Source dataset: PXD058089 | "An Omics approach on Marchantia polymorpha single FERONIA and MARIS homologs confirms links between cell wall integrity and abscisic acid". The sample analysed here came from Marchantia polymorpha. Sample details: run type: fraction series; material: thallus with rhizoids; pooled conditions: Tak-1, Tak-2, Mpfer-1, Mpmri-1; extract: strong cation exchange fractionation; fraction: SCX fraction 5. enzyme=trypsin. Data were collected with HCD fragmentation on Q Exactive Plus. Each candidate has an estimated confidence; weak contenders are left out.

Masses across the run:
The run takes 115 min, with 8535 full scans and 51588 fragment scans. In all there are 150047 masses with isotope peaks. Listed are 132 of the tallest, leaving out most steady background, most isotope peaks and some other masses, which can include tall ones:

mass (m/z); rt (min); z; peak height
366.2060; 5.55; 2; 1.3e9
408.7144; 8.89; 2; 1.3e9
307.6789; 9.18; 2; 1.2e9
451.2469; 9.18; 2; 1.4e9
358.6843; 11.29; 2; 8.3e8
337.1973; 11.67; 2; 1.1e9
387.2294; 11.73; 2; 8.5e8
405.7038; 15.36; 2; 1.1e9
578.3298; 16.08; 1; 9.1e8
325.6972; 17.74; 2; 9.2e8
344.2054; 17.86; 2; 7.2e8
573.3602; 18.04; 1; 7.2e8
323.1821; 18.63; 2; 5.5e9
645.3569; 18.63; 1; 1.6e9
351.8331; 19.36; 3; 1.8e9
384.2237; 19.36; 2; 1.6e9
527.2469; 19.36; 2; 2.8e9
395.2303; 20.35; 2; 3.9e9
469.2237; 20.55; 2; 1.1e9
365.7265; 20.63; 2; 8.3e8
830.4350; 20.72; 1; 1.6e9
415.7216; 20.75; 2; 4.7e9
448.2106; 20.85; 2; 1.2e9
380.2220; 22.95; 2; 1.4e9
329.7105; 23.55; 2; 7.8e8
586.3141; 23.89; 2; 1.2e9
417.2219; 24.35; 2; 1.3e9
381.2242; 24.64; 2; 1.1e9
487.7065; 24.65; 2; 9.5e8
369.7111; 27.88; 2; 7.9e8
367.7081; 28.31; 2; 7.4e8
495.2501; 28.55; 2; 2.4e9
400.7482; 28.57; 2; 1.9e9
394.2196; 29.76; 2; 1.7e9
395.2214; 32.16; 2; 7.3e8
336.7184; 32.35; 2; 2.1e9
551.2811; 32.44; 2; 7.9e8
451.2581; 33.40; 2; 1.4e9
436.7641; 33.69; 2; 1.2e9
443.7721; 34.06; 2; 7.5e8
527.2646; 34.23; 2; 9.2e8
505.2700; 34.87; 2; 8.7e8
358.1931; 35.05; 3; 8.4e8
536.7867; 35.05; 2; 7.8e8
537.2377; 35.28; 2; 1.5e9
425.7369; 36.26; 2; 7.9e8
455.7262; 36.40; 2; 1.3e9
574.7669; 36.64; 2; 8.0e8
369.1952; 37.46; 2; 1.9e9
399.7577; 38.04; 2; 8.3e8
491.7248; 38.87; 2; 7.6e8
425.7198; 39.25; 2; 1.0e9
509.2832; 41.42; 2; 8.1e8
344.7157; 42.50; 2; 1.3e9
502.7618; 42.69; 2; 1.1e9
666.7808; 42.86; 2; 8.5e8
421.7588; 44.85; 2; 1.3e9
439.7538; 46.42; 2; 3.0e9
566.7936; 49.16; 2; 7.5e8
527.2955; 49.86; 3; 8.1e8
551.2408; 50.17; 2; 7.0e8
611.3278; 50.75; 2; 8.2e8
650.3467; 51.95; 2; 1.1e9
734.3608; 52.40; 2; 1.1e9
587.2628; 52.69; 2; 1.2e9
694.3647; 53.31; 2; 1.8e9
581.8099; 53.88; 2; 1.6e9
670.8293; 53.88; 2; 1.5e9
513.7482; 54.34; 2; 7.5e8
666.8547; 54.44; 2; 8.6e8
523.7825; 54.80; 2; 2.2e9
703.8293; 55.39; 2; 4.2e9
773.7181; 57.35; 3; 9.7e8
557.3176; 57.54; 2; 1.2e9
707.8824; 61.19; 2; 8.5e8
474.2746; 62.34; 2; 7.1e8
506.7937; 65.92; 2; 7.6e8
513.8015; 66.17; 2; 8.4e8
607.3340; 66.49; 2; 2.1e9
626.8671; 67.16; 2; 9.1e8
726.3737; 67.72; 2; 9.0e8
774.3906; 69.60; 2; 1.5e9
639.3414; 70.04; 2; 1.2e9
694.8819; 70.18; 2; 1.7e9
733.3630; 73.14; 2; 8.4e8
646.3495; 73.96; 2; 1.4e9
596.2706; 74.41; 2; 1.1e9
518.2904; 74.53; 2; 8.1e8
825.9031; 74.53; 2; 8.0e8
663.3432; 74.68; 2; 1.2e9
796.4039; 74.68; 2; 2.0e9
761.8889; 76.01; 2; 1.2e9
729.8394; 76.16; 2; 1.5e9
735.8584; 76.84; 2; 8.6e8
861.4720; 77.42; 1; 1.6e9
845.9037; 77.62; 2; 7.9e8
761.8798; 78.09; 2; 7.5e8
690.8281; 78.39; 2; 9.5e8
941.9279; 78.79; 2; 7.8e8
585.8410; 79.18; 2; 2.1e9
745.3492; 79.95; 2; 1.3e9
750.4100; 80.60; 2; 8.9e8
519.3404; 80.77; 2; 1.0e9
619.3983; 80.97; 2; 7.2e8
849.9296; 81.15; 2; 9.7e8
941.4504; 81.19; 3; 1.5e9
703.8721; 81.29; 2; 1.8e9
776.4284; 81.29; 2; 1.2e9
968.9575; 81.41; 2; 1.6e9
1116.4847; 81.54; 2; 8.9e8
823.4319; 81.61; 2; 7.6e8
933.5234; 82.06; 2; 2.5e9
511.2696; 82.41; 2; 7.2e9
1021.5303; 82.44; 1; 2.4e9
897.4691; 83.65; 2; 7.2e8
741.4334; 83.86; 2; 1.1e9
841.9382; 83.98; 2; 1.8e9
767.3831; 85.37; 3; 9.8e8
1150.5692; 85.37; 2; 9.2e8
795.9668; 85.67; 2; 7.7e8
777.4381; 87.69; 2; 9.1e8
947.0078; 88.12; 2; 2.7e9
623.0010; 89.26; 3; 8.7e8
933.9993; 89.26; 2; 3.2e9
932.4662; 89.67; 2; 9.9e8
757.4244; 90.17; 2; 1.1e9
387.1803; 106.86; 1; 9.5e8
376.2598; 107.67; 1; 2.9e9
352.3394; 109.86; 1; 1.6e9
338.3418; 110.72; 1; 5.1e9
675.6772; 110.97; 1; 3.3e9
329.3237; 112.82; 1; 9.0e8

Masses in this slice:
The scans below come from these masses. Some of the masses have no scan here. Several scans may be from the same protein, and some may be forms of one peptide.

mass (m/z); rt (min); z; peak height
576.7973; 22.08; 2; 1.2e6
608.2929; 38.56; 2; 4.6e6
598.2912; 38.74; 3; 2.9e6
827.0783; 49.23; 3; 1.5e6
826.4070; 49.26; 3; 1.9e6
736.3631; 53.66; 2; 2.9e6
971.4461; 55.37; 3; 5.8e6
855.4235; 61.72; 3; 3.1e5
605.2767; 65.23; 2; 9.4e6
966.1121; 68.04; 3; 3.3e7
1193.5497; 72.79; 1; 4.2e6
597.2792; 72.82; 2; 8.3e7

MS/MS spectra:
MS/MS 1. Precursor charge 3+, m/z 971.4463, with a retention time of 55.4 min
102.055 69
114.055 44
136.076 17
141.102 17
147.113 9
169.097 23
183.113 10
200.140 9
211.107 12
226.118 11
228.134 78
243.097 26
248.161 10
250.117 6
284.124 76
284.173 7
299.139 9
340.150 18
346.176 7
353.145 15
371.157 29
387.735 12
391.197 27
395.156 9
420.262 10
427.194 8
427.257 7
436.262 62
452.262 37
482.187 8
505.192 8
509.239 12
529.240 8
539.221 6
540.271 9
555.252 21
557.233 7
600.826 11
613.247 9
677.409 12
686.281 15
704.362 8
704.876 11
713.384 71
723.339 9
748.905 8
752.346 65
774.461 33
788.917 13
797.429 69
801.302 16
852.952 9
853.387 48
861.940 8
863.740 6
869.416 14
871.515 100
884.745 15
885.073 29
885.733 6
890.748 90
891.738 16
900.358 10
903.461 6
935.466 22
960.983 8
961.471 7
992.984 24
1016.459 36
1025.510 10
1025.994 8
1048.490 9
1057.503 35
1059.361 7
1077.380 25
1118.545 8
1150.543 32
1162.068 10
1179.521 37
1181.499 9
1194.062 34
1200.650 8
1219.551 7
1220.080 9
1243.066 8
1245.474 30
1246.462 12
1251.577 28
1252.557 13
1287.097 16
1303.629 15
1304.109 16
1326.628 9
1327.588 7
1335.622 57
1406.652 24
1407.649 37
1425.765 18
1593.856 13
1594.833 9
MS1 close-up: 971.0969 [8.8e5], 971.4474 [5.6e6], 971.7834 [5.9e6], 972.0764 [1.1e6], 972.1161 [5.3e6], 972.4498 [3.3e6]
Assigned peaks: 147.113 (y1 +K), 284.173 (y2 +H), 452.262 (y4 +PA), 677.409 (y6 +PK), 774.461 (y7 +P), 387.735 (y7^2+), 871.515 (y8 +P), 436.262 (y8^2+), 1200.650 (y11 +SNQ), 600.826 (y11^2+), 1425.765 (y13 +PQ), 713.384 (y13^2+), 748.905 (y14^2+ +A), 1593.856 (y15 +P), 797.429 (y15^2+), 861.940 (y16^2+ +E), 935.466 (y17^2+ +M(+15.99)), 992.984 (y18^2+ +D), 1057.503 (y19^2+ +E), 1150.543 (y20^2+ +W), 1194.062 (y21^2+ +S), 1251.577 (y22^2+ +D), 1287.097 (y23^2+ +A), 1335.622 (y24^2+ +P), 890.748 (y24^3+), 114.055 (b1 +(+42.01)-A), 243.097 (b2 +E), 340.150 (b3 +P), 613.247 (b6 +ADS), 704.876 (y13-NH3^2+), 788.917 (y15-NH3^2+), 852.952 (y16-H2O^2+), 960.983 (y18-CH4SO^2+), 1025.510 (y19-CH4SO^2+), 1048.490 (y19-H2O^2+), 1118.545 (y20-CH4SO^2+), 1162.068 (y21-CH4SO^2+), 1243.066 (y22-NH3^2+), 1326.628 (y24-H2O^2+), 141.102 (int PA-CO), 169.097 (int PA), 226.118 (int PQ), 284.124 (int PAD), 371.157 (int PADS), 420.262 (int PPPK), 427.194 (int PQSN), 555.252 (int PQSNQ), 557.233 (int PADSW), 686.281 (int PADSWE), 102.055 (immonium E)
Top candidate: (+42.01)-AEPADSWEDM(+15.99)EPAPQSNQPPPKPAHK (confidence 0.99)

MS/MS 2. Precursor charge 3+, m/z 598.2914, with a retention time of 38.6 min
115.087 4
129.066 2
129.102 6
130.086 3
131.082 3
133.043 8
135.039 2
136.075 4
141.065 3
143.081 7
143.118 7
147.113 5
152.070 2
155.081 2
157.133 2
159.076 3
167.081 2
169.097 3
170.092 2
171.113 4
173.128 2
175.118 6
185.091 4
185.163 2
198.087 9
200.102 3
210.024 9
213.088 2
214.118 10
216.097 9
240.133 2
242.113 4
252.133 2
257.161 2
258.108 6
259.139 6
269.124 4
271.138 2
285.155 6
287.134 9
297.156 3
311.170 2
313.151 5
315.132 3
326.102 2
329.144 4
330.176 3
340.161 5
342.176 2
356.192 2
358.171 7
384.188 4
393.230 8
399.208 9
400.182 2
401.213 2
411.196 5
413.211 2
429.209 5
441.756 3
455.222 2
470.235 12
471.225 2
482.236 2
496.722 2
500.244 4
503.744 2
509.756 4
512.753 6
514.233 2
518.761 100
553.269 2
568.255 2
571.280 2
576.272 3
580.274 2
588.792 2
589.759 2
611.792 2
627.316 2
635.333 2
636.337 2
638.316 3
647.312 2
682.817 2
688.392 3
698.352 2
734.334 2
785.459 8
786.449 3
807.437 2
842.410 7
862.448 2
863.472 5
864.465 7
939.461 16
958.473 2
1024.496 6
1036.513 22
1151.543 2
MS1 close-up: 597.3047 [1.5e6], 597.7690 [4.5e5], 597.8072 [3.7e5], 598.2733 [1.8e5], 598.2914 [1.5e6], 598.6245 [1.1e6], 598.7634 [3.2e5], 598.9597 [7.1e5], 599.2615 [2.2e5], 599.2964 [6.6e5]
Assigned peaks: 175.118 (y1 +R), 399.208 (y3 +HS), 514.233 (y4 +D), 627.316 (y5 +L), 698.352 (y6 +A), 842.410 (y8 +GS), 939.461 (y9 +P), 470.235 (y9^2+), 1036.513 (y10 +P), 518.761 (y10^2+), 1151.543 (y11 +D), 576.272 (y11^2+), 611.792 (y12^2+ +A), 647.312 (y13^2+ +A), 159.076 (b2 +AS), 216.097 (b3 +G), 287.134 (b4 +A), 358.171 (b5 +A), 429.209 (b6 +A), 500.244 (b7 +A), 571.280 (b8 +A), 384.188 (y7-H2O^2+), 509.756 (y10-H2O^2+), 141.065 (b2-H2O), 198.087 (b3-H2O), 269.124 (b4-H2O), 340.161 (b5-H2O), 411.196 (b6-H2O), 482.236 (b7-H2O), 553.269 (b8-H2O), 131.082 (a2), 259.139 (a4), 330.176 (a5), 401.213 (a6), 115.087 (int AA-CO), 129.066 (int GA), 143.081 (int AA), 155.081 (int PG), 185.091 (int DP-CO), 200.102 (int GAA), 213.088 (int DP), 214.118 (int AAA), 242.113 (int PGS), 252.133 (int PPG), 258.108 (int AAD), 271.138 (int GAAA), 285.155 (int AAAA), 313.151 (int PGSA), 329.144 (int AAAD)
Top candidate: ASGAAAAAADPPGSALDHSR (confidence 0.99)

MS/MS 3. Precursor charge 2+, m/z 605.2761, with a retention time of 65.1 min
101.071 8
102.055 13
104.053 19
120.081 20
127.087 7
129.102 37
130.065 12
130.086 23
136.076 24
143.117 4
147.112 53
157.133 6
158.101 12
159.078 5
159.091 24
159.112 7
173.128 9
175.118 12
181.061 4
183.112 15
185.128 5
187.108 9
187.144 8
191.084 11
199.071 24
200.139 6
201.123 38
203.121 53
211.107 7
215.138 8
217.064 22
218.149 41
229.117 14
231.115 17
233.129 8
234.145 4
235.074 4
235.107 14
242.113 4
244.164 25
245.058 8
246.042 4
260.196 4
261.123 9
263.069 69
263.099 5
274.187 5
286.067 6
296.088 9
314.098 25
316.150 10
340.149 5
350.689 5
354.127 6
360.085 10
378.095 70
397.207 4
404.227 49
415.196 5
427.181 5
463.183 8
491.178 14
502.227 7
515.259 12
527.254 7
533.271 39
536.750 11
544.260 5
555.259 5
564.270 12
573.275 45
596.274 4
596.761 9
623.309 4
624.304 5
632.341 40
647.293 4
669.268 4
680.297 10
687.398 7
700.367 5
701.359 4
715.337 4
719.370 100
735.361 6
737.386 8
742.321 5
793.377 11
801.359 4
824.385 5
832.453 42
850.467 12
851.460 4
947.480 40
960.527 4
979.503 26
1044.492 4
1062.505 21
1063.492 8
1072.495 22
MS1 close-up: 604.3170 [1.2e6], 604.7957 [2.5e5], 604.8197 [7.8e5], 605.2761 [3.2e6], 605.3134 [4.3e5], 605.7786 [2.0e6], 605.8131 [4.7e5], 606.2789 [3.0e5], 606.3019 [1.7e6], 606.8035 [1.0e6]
Assigned peaks: 147.112 (y1 +K), 218.149 (y2 +A), 404.227 (y3 +W), 533.271 (y4 +E), 632.341 (y5 +V), 719.370 (y6 +S), 832.453 (y7 +L), 947.480 (y8 +D), 1062.505 (y9 +D), 263.069 (b2 +M(+15.99)D), 378.095 (b3 +D), 491.178 (b4 +L), 129.102 (y1-H2O), 130.086 (y1-NH3), 200.139 (y2-H2O), 201.123 (y2-NH3), 515.259 (y4-H2O), 701.359 (y6-H2O), 1044.492 (y9-H2O), 199.071 (b2-CH4SO), 245.058 (b2-H2O), 314.098 (b3-CH4SO), 360.085 (b3-H2O), 427.181 (b4-CH4SO), 742.321 (b7-CH4SO), 235.074 (a2), 463.183 (a4), 573.275 (precursor-CH4SO^2+), 596.274 (precursor-H2O^2+), 596.761 (precursor-NH3^2+), 159.112 (int SV-CO), 187.108 (int SV), 229.117 (int DL), 316.150 (int DLS), 415.196 (int VEW), 502.227 (int SVEW), 102.055 (immonium E), 104.053 (immonium M), 159.091 (immonium W)
Top candidate: M(+15.99)DDLSVEWAK (confidence 0.99)

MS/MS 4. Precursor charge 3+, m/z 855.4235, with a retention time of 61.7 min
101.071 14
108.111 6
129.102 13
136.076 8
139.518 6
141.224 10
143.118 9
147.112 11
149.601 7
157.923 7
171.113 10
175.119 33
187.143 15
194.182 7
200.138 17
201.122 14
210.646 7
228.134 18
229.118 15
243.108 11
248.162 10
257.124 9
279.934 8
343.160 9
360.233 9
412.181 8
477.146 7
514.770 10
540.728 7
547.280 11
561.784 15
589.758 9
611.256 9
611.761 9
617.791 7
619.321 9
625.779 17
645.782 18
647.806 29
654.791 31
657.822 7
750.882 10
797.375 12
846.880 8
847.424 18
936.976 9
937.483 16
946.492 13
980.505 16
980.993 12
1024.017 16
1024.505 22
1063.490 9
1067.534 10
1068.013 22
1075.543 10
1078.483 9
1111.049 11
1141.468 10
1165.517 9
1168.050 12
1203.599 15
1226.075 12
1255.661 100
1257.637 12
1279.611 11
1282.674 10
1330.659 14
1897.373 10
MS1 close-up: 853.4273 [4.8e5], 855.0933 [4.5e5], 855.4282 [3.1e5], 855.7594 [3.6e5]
Assigned peaks: -
Top candidate: no peptide assigned

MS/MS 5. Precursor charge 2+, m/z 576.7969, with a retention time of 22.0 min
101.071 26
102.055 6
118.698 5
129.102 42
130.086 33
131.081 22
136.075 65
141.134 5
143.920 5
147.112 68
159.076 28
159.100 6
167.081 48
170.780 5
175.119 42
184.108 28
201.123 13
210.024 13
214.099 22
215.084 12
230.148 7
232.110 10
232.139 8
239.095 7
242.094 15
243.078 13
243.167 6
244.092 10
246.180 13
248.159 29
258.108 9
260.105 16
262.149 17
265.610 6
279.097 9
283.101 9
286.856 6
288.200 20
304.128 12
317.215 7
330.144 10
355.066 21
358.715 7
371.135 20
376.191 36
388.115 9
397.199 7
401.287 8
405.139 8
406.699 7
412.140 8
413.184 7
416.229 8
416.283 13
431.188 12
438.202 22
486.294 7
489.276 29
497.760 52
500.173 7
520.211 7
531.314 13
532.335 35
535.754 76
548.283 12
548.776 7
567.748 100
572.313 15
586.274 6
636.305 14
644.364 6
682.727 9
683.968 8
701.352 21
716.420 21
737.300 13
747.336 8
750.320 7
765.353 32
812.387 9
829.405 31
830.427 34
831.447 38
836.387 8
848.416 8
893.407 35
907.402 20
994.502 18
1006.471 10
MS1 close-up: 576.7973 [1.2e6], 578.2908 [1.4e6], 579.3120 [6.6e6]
Assigned peaks: 147.112 (y1 +K), 246.180 (y2 +V), 317.215 (y3 +A), 416.283 (y4 +V), 531.314 (y5 +D), 716.420 (y7 +GK), 358.715 (y7^2+), 831.447 (y8 +D), 416.229 (y8^2+), 994.502 (y9 +Y), 497.760 (y9^2+), 548.283 (y10^2+ +T), 159.076 (b2 +GT), 737.300 (b7), 836.387 (b8 +V), 907.402 (b9 +A), 1006.471 (b10 +V), 129.102 (y1-H2O), 130.086 (y1-NH3), 304.128 (b3-H2O), 131.081 (a2), 136.075 (immonium Y)
Top candidate: GTYDGKDVAVK (confidence 0.99)

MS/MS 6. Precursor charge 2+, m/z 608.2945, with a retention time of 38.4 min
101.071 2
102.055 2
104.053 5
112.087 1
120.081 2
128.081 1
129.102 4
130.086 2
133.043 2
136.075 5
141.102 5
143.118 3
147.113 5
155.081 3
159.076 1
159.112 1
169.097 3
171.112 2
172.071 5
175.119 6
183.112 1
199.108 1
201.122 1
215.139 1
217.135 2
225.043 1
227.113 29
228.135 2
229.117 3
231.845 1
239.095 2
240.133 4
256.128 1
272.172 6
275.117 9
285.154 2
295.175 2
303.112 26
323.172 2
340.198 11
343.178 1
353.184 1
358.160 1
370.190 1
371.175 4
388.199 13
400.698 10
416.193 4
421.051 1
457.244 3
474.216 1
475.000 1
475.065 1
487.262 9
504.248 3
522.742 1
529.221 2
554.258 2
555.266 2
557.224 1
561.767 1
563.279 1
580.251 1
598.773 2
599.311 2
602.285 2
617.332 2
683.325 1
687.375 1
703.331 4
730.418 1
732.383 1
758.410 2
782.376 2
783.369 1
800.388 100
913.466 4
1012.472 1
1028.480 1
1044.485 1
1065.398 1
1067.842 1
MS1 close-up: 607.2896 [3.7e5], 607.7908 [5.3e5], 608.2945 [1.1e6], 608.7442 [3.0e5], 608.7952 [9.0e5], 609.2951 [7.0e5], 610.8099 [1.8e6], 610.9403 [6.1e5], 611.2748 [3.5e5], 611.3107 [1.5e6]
Assigned peaks: 175.119 (y1 +R), 272.172 (y2 +P), 487.262 (y4 +SQ), 602.285 (y5 +D), 703.331 (y6 +T), 800.388 (y7 +P), 400.698 (y7^2+), 913.466 (y8 +I), 457.244 (y8^2+), 172.071 (b3 +GGG), 303.112 (b4 +M), 416.193 (b5 +I), 782.376 (y7-H2O), 783.369 (y7-NH3), 275.117 (a4), 388.199 (a5), 171.112 (int PT-CO), 199.108 (int PT), 529.221 (int PTDSQ), 101.071 (immonium Q), 104.053 (immonium M), 112.087 (immonium R-NH3)
Top candidate: GGGMIPTDSQPR (confidence 0.99)

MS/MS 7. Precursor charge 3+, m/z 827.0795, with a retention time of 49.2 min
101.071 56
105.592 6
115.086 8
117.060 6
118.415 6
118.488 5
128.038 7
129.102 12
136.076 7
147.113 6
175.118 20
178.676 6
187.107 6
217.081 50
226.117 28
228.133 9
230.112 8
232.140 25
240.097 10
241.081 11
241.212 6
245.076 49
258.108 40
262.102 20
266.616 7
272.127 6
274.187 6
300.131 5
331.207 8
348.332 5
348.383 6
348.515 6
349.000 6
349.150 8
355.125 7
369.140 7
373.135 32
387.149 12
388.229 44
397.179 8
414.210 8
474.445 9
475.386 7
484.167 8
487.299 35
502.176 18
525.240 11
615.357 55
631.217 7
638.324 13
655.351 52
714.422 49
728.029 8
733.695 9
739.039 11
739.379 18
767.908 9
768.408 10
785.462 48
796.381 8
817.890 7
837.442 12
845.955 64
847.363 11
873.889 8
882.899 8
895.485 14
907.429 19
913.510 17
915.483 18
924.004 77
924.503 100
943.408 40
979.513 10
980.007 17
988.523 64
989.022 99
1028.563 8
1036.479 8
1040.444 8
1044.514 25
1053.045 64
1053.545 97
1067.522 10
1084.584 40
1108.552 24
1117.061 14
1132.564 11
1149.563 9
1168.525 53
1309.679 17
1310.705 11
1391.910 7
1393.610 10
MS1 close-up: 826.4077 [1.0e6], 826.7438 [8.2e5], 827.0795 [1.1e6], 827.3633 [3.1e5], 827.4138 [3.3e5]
Assigned peaks: 175.118 (y1 +R), 232.140 (y2 +G), 331.207 (y3 +V), 388.229 (y4 +G), 487.299 (y5 +V), 615.357 (y6 +Q), 714.422 (y7 +V), 785.462 (y8 +A), 913.510 (y9 +Q), 1084.584 (y11 +GN), 1309.679 (y13 +PQ), 655.351 (y13^2+), 767.908 (y15^2+ +PQ), 845.955 (y16^2+ +R), 895.485 (y17^2+ +V), 924.004 (y18^2+ +G), 988.523 (y19^2+ +E), 1053.045 (y20^2+ +E), 1117.061 (y21^2+ +Q), 245.076 (b2 +DE), 373.135 (b3 +Q), 502.176 (b4 +E), 631.217 (b5 +E), 943.408 (b8 +GVR), 1168.525 (b10 +PQ), 1393.610 (b12 +PQ), 837.442 (y16-NH3^2+), 915.483 (y18-NH3^2+), 979.513 (y19-H2O^2+), 980.007 (y19-NH3^2+), 1044.514 (y20-NH3^2+), 1108.552 (y21-NH3^2+), 355.125 (b3-H2O), 484.167 (b4-H2O), 873.889 (b16-NH3^2+), 1036.479 (b19-H2O^2+), 217.081 (a2), 226.117 (int PQ), 228.133 (int VQ), 230.112 (int EQ-CO), 240.097 (int EQ-H2O), 258.108 (int EQ), 300.131 (int QGN), 369.140 (int EQE-H2O), 387.149 (int EQE), 397.179 (int PQGN), 525.240 (int PQGNQ), 101.071 (immonium Q), 768.408 (y15^2+ isotope), 924.503 (y18^2+ isotope), 989.022 (y19^2+ isotope), 1053.545 (y20^2+ isotope)
Top candidate: DEQEEGVRPQPQGNQAVQVGVGR picked at isotope +2 (confidence 0.99)

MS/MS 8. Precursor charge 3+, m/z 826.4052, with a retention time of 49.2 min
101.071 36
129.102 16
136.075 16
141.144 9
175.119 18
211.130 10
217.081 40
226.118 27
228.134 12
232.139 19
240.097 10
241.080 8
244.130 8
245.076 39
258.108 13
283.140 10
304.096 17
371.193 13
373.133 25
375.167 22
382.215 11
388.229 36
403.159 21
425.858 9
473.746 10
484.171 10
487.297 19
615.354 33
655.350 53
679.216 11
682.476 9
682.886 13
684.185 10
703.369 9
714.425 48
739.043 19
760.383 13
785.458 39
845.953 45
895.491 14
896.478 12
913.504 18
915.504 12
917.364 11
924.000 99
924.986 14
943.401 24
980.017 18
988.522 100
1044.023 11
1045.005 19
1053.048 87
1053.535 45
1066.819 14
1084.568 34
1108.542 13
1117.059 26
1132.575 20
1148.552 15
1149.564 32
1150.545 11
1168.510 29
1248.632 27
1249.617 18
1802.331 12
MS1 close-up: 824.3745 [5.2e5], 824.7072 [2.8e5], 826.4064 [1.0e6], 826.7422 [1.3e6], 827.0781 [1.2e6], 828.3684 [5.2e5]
Assigned peaks: 175.119 (y1 +R), 232.139 (y2 +G), 388.229 (y4 +GV), 487.297 (y5 +V), 615.354 (y6 +Q), 714.425 (y7 +V), 785.458 (y8 +A), 913.504 (y9 +Q), 1084.568 (y11 +GN), 655.350 (y13^2+ +PQ), 845.953 (y16^2+ +RPQ), 895.491 (y17^2+ +V), 924.000 (y18^2+ +G), 988.522 (y19^2+ +E), 1053.048 (y20^2+ +E), 1117.059 (y21^2+ +Q), 245.076 (b2 +DE), 373.133 (b3 +Q), 943.401 (b8), 1168.510 (b10 +PQ), 896.478 (y9-NH3), 980.017 (y19-NH3^2+), 1044.023 (y20-H2O^2+), 1108.542 (y21-NH3^2+), 484.171 (b4-H2O), 217.081 (a2), 226.118 (int PQ), 228.134 (int VQ), 240.097 (int EQ-H2O), 258.108 (int EQ), 283.140 (int PQG), 382.215 (int RPQ), 101.071 (immonium Q)
Top candidate: DEQEEGVRPQPQGNQAVQVGVGR (confidence 0.90)

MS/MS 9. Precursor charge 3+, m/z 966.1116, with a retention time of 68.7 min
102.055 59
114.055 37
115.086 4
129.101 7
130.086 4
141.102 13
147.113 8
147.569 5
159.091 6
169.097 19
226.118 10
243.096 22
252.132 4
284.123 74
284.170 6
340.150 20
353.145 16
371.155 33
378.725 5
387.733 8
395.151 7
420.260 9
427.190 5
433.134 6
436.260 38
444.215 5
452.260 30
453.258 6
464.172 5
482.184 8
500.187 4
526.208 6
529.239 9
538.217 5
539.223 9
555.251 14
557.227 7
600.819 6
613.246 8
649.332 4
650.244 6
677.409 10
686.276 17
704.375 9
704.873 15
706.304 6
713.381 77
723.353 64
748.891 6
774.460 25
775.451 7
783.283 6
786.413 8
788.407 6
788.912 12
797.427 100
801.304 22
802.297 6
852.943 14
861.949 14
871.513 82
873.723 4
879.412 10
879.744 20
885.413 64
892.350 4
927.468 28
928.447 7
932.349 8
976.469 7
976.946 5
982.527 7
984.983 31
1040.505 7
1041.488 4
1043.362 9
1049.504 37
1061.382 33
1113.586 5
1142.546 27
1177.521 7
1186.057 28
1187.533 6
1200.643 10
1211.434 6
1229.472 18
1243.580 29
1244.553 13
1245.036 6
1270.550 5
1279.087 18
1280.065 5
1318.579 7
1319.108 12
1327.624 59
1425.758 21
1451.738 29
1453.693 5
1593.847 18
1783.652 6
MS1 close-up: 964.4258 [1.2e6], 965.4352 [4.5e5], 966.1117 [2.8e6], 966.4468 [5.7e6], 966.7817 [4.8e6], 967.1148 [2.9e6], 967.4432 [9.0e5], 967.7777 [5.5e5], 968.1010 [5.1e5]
Compared with scan 1, the neutral mass is about 16.00 Da lighter. The peaks in common include that scan's y8, y8^2+, y11, y13, y13^2+, y15, y15^2+ and y16^2+. Moved by the same mass, divided by the ion's charge: that scan's y17^2+ to 927.468, y18^2+ to 984.983, y19^2+ to 1049.504, y20^2+ to 1142.546, y21^2+ to 1186.057.
Assigned peaks: 147.113 (y1 +K), 284.170 (y2 +H), 452.260 (y4 +PA), 677.409 (y6 +PK), 774.460 (y7 +P), 387.733 (y7^2+), 871.513 (y8 +P), 436.260 (y8^2+), 1200.643 (y11 +SNQ), 1425.758 (y13 +PQ), 713.381 (y13^2+), 1593.847 (y15 +PA), 797.427 (y15^2+), 861.949 (y16^2+ +E), 927.468 (y17^2+ +M), 984.983 (y18^2+ +D), 1049.504 (y19^2+ +E), 1142.546 (y20^2+ +W), 1186.057 (y21^2+ +S), 1243.580 (y22^2+ +D), 1279.087 (y23^2+ +A), 1327.624 (y24^2+ +P), 885.413 (y24^3+), 114.055 (b1 +(+42.01)-A), 243.096 (b2 +E), 340.150 (b3 +P), 526.208 (b5 +AD), 613.246 (b6 +S), 129.101 (y1-H2O), 130.086 (y1-NH3), 704.375 (y13-H2O^2+), 704.873 (y13-NH3^2+), 788.912 (y15-NH3^2+), 852.943 (y16-H2O^2+), 976.469 (y18-NH3^2+), 1040.505 (y19-H2O^2+), 1319.108 (y24-NH3^2+), 141.102 (int PA-CO), 169.097 (int PA), 226.118 (int PQ), 284.123 (int PAD), 371.155 (int PADS), 420.260 (int PPPK), 427.190 (int PQSN), 555.251 (int PQSNQ), 686.276 (int PADSWE), 102.055 (immonium E), 159.091 (immonium W)
Top candidate: (+42.01)-AEPADSWEDMEPAPQSNQPPPKPAHK (confidence 0.99)

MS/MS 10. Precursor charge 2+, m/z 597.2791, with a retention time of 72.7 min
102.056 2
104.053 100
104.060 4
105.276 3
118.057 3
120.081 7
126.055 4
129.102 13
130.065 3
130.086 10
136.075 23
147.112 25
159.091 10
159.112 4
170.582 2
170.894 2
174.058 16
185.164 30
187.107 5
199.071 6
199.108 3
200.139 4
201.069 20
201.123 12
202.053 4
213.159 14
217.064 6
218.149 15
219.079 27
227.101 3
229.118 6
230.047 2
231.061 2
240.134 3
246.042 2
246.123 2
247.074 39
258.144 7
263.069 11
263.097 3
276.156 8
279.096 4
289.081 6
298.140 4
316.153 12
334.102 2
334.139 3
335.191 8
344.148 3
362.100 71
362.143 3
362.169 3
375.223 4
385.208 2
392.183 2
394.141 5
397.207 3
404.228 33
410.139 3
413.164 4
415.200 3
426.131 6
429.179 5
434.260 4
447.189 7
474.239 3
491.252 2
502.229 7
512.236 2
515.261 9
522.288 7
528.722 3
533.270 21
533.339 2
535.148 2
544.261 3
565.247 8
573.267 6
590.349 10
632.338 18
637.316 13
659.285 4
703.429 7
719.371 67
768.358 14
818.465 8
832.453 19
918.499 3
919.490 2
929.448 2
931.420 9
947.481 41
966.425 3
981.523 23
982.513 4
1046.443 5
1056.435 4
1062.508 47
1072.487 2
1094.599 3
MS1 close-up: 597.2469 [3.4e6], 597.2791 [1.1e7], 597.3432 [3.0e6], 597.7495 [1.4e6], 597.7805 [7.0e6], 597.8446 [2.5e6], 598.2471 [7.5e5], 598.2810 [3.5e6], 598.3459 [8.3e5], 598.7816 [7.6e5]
Against scan 3, this peptide measures about 15.99 Da lighter. Shared peaks include scan 3's y2, y3, y4, y5, y6, y7, y8 and y9. Shifted by that mass: that scan's b2 to 247.074, b3 to 362.100.
Assigned peaks: 147.112 (y1 +K), 218.149 (y2 +A), 404.228 (y3 +W), 533.270 (y4 +E), 632.338 (y5 +V), 719.371 (y6 +S), 832.453 (y7 +L), 947.481 (y8 +D), 474.239 (y8^2+), 1062.508 (y9 +D), 247.074 (b2 +MD), 362.100 (b3 +D), 129.102 (y1-H2O), 130.086 (y1-NH3), 200.139 (y2-H2O), 201.123 (y2-NH3), 515.261 (y4-H2O), 219.079 (a2), 334.102 (a3), 159.112 (int SV-CO), 187.107 (int SV), 229.118 (int DL), 231.061 (int DD), 502.229 (int SVEW), 102.056 (immonium E), 104.053 (immonium M), 159.091 (immonium W)
Top candidate: MDDLSVEWAK (confidence 0.99)
Probable co-eluting peptide: M(+15.99)DYMDFVEK, charge 2, m/z 597.25; its peaks: 263.069 (b2), 276.156 (y2), 375.223 (y3), 426.131 (b3), 522.288 (y4), 637.316 (y5), 768.358 (y6), 931.420 (y7), 1046.443 (y8)

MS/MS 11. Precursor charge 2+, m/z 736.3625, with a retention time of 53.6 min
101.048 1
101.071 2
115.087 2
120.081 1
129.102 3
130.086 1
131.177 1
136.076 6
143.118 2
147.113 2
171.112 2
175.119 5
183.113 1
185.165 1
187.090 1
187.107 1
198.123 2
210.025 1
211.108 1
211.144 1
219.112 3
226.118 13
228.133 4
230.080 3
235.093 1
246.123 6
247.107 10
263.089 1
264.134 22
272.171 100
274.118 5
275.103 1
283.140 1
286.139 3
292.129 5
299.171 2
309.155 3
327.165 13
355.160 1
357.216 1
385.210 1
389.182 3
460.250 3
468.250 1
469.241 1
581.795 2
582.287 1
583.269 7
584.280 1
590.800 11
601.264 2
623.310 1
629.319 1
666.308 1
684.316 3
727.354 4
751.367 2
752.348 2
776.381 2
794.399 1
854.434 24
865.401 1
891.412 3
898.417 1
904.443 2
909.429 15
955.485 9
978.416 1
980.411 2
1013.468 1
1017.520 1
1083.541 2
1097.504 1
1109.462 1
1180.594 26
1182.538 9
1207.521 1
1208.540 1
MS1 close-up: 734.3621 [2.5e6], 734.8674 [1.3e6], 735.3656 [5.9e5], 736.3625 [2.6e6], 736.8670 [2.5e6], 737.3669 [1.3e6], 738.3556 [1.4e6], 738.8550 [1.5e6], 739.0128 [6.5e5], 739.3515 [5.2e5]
Assigned peaks: 175.119 (y1 +R), 272.171 (y2 +P), 629.319 (y5 +ELD), 854.434 (y7 +PQ), 955.485 (y8 +T), 1083.541 (y9 +Q), 1180.594 (y10 +P), 590.800 (y10^2+), 292.129 (b2 +QY), 389.182 (b3 +P), 469.241 (y8-H2O^2+), 581.795 (y10-H2O^2+), 582.287 (y10-NH3^2+), 274.118 (b2-H2O), 275.103 (b2-NH3), 601.264 (b5-NH3), 1182.538 (b10-H2O), 101.071 (a1), 264.134 (a2), 727.354 (precursor-H2O^2+), 198.123 (int PQ-CO), 226.118 (int PQ), 309.155 (int PQT-H2O), 327.165 (int PQT), 355.160 (int PQE), 583.269 (int PQELD), 136.076 (immonium Y)
Top candidate: QYPQTPQELDPR (confidence 0.99)

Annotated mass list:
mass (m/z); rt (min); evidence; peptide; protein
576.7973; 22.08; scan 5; GTYDGKDVAVK; non-specific serine/threonine protein kinase (A0A176VZE2)
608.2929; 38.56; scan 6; GGGMIPTDSQPR; non-specific serine/threonine protein kinase (A0A176VZE2)
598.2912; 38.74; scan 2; ASGAAAAAADPPGSALDHSR; non-specific serine/threonine protein kinase (A0A176VZE2)
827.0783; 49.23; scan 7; DEQEEGVRPQPQGNQAVQVGVGR picked at isotope +2; non-specific serine/threonine protein kinase (A0A176VZE2)
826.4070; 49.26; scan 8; DEQEEGVRPQPQGNQAVQVGVGR; non-specific serine/threonine protein kinase (A0A176VZE2)
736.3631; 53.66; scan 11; QYPQTPQELDPR; Tr-type G domain-containing protein (A0AAF6AK27)
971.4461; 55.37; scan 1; (+42.01)-AEPADSWEDM(+15.99)EPAPQSNQPPPKPAHK; Tr-type G domain-containing protein (A0AAF6AK27)
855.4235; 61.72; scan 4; no label; -
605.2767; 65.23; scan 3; M(+15.99)DDLSVEWAK; Tr-type G domain-containing protein (A0AAF6AK27)
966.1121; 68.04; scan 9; (+42.01)-AEPADSWEDMEPAPQSNQPPPKPAHK; Tr-type G domain-containing protein (A0AAF6AK27)
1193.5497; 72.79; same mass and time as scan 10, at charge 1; MDDLSVEWAK; Tr-type G domain-containing protein (A0AAF6AK27)
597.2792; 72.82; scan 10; MDDLSVEWAK; Tr-type G domain-containing protein (A0AAF6AK27)

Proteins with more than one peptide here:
- Scans 1, 3, 9, 10 and 11: 3 peptides of Tr-type G domain-containing protein (Mp_1g00820, A0AAF6AK27). These scans cover residues 2-27, 180-191 and 341-350 of its 624 residues.
- Scans 2, 5, 6, 7 and 8: 4 peptides of non-specific serine/threonine protein kinase (AXG93_3444s1000, A0A176VZE2). These scans cover residues 161-183, 220-239, 308-318 and 577-588 of its 599 residues.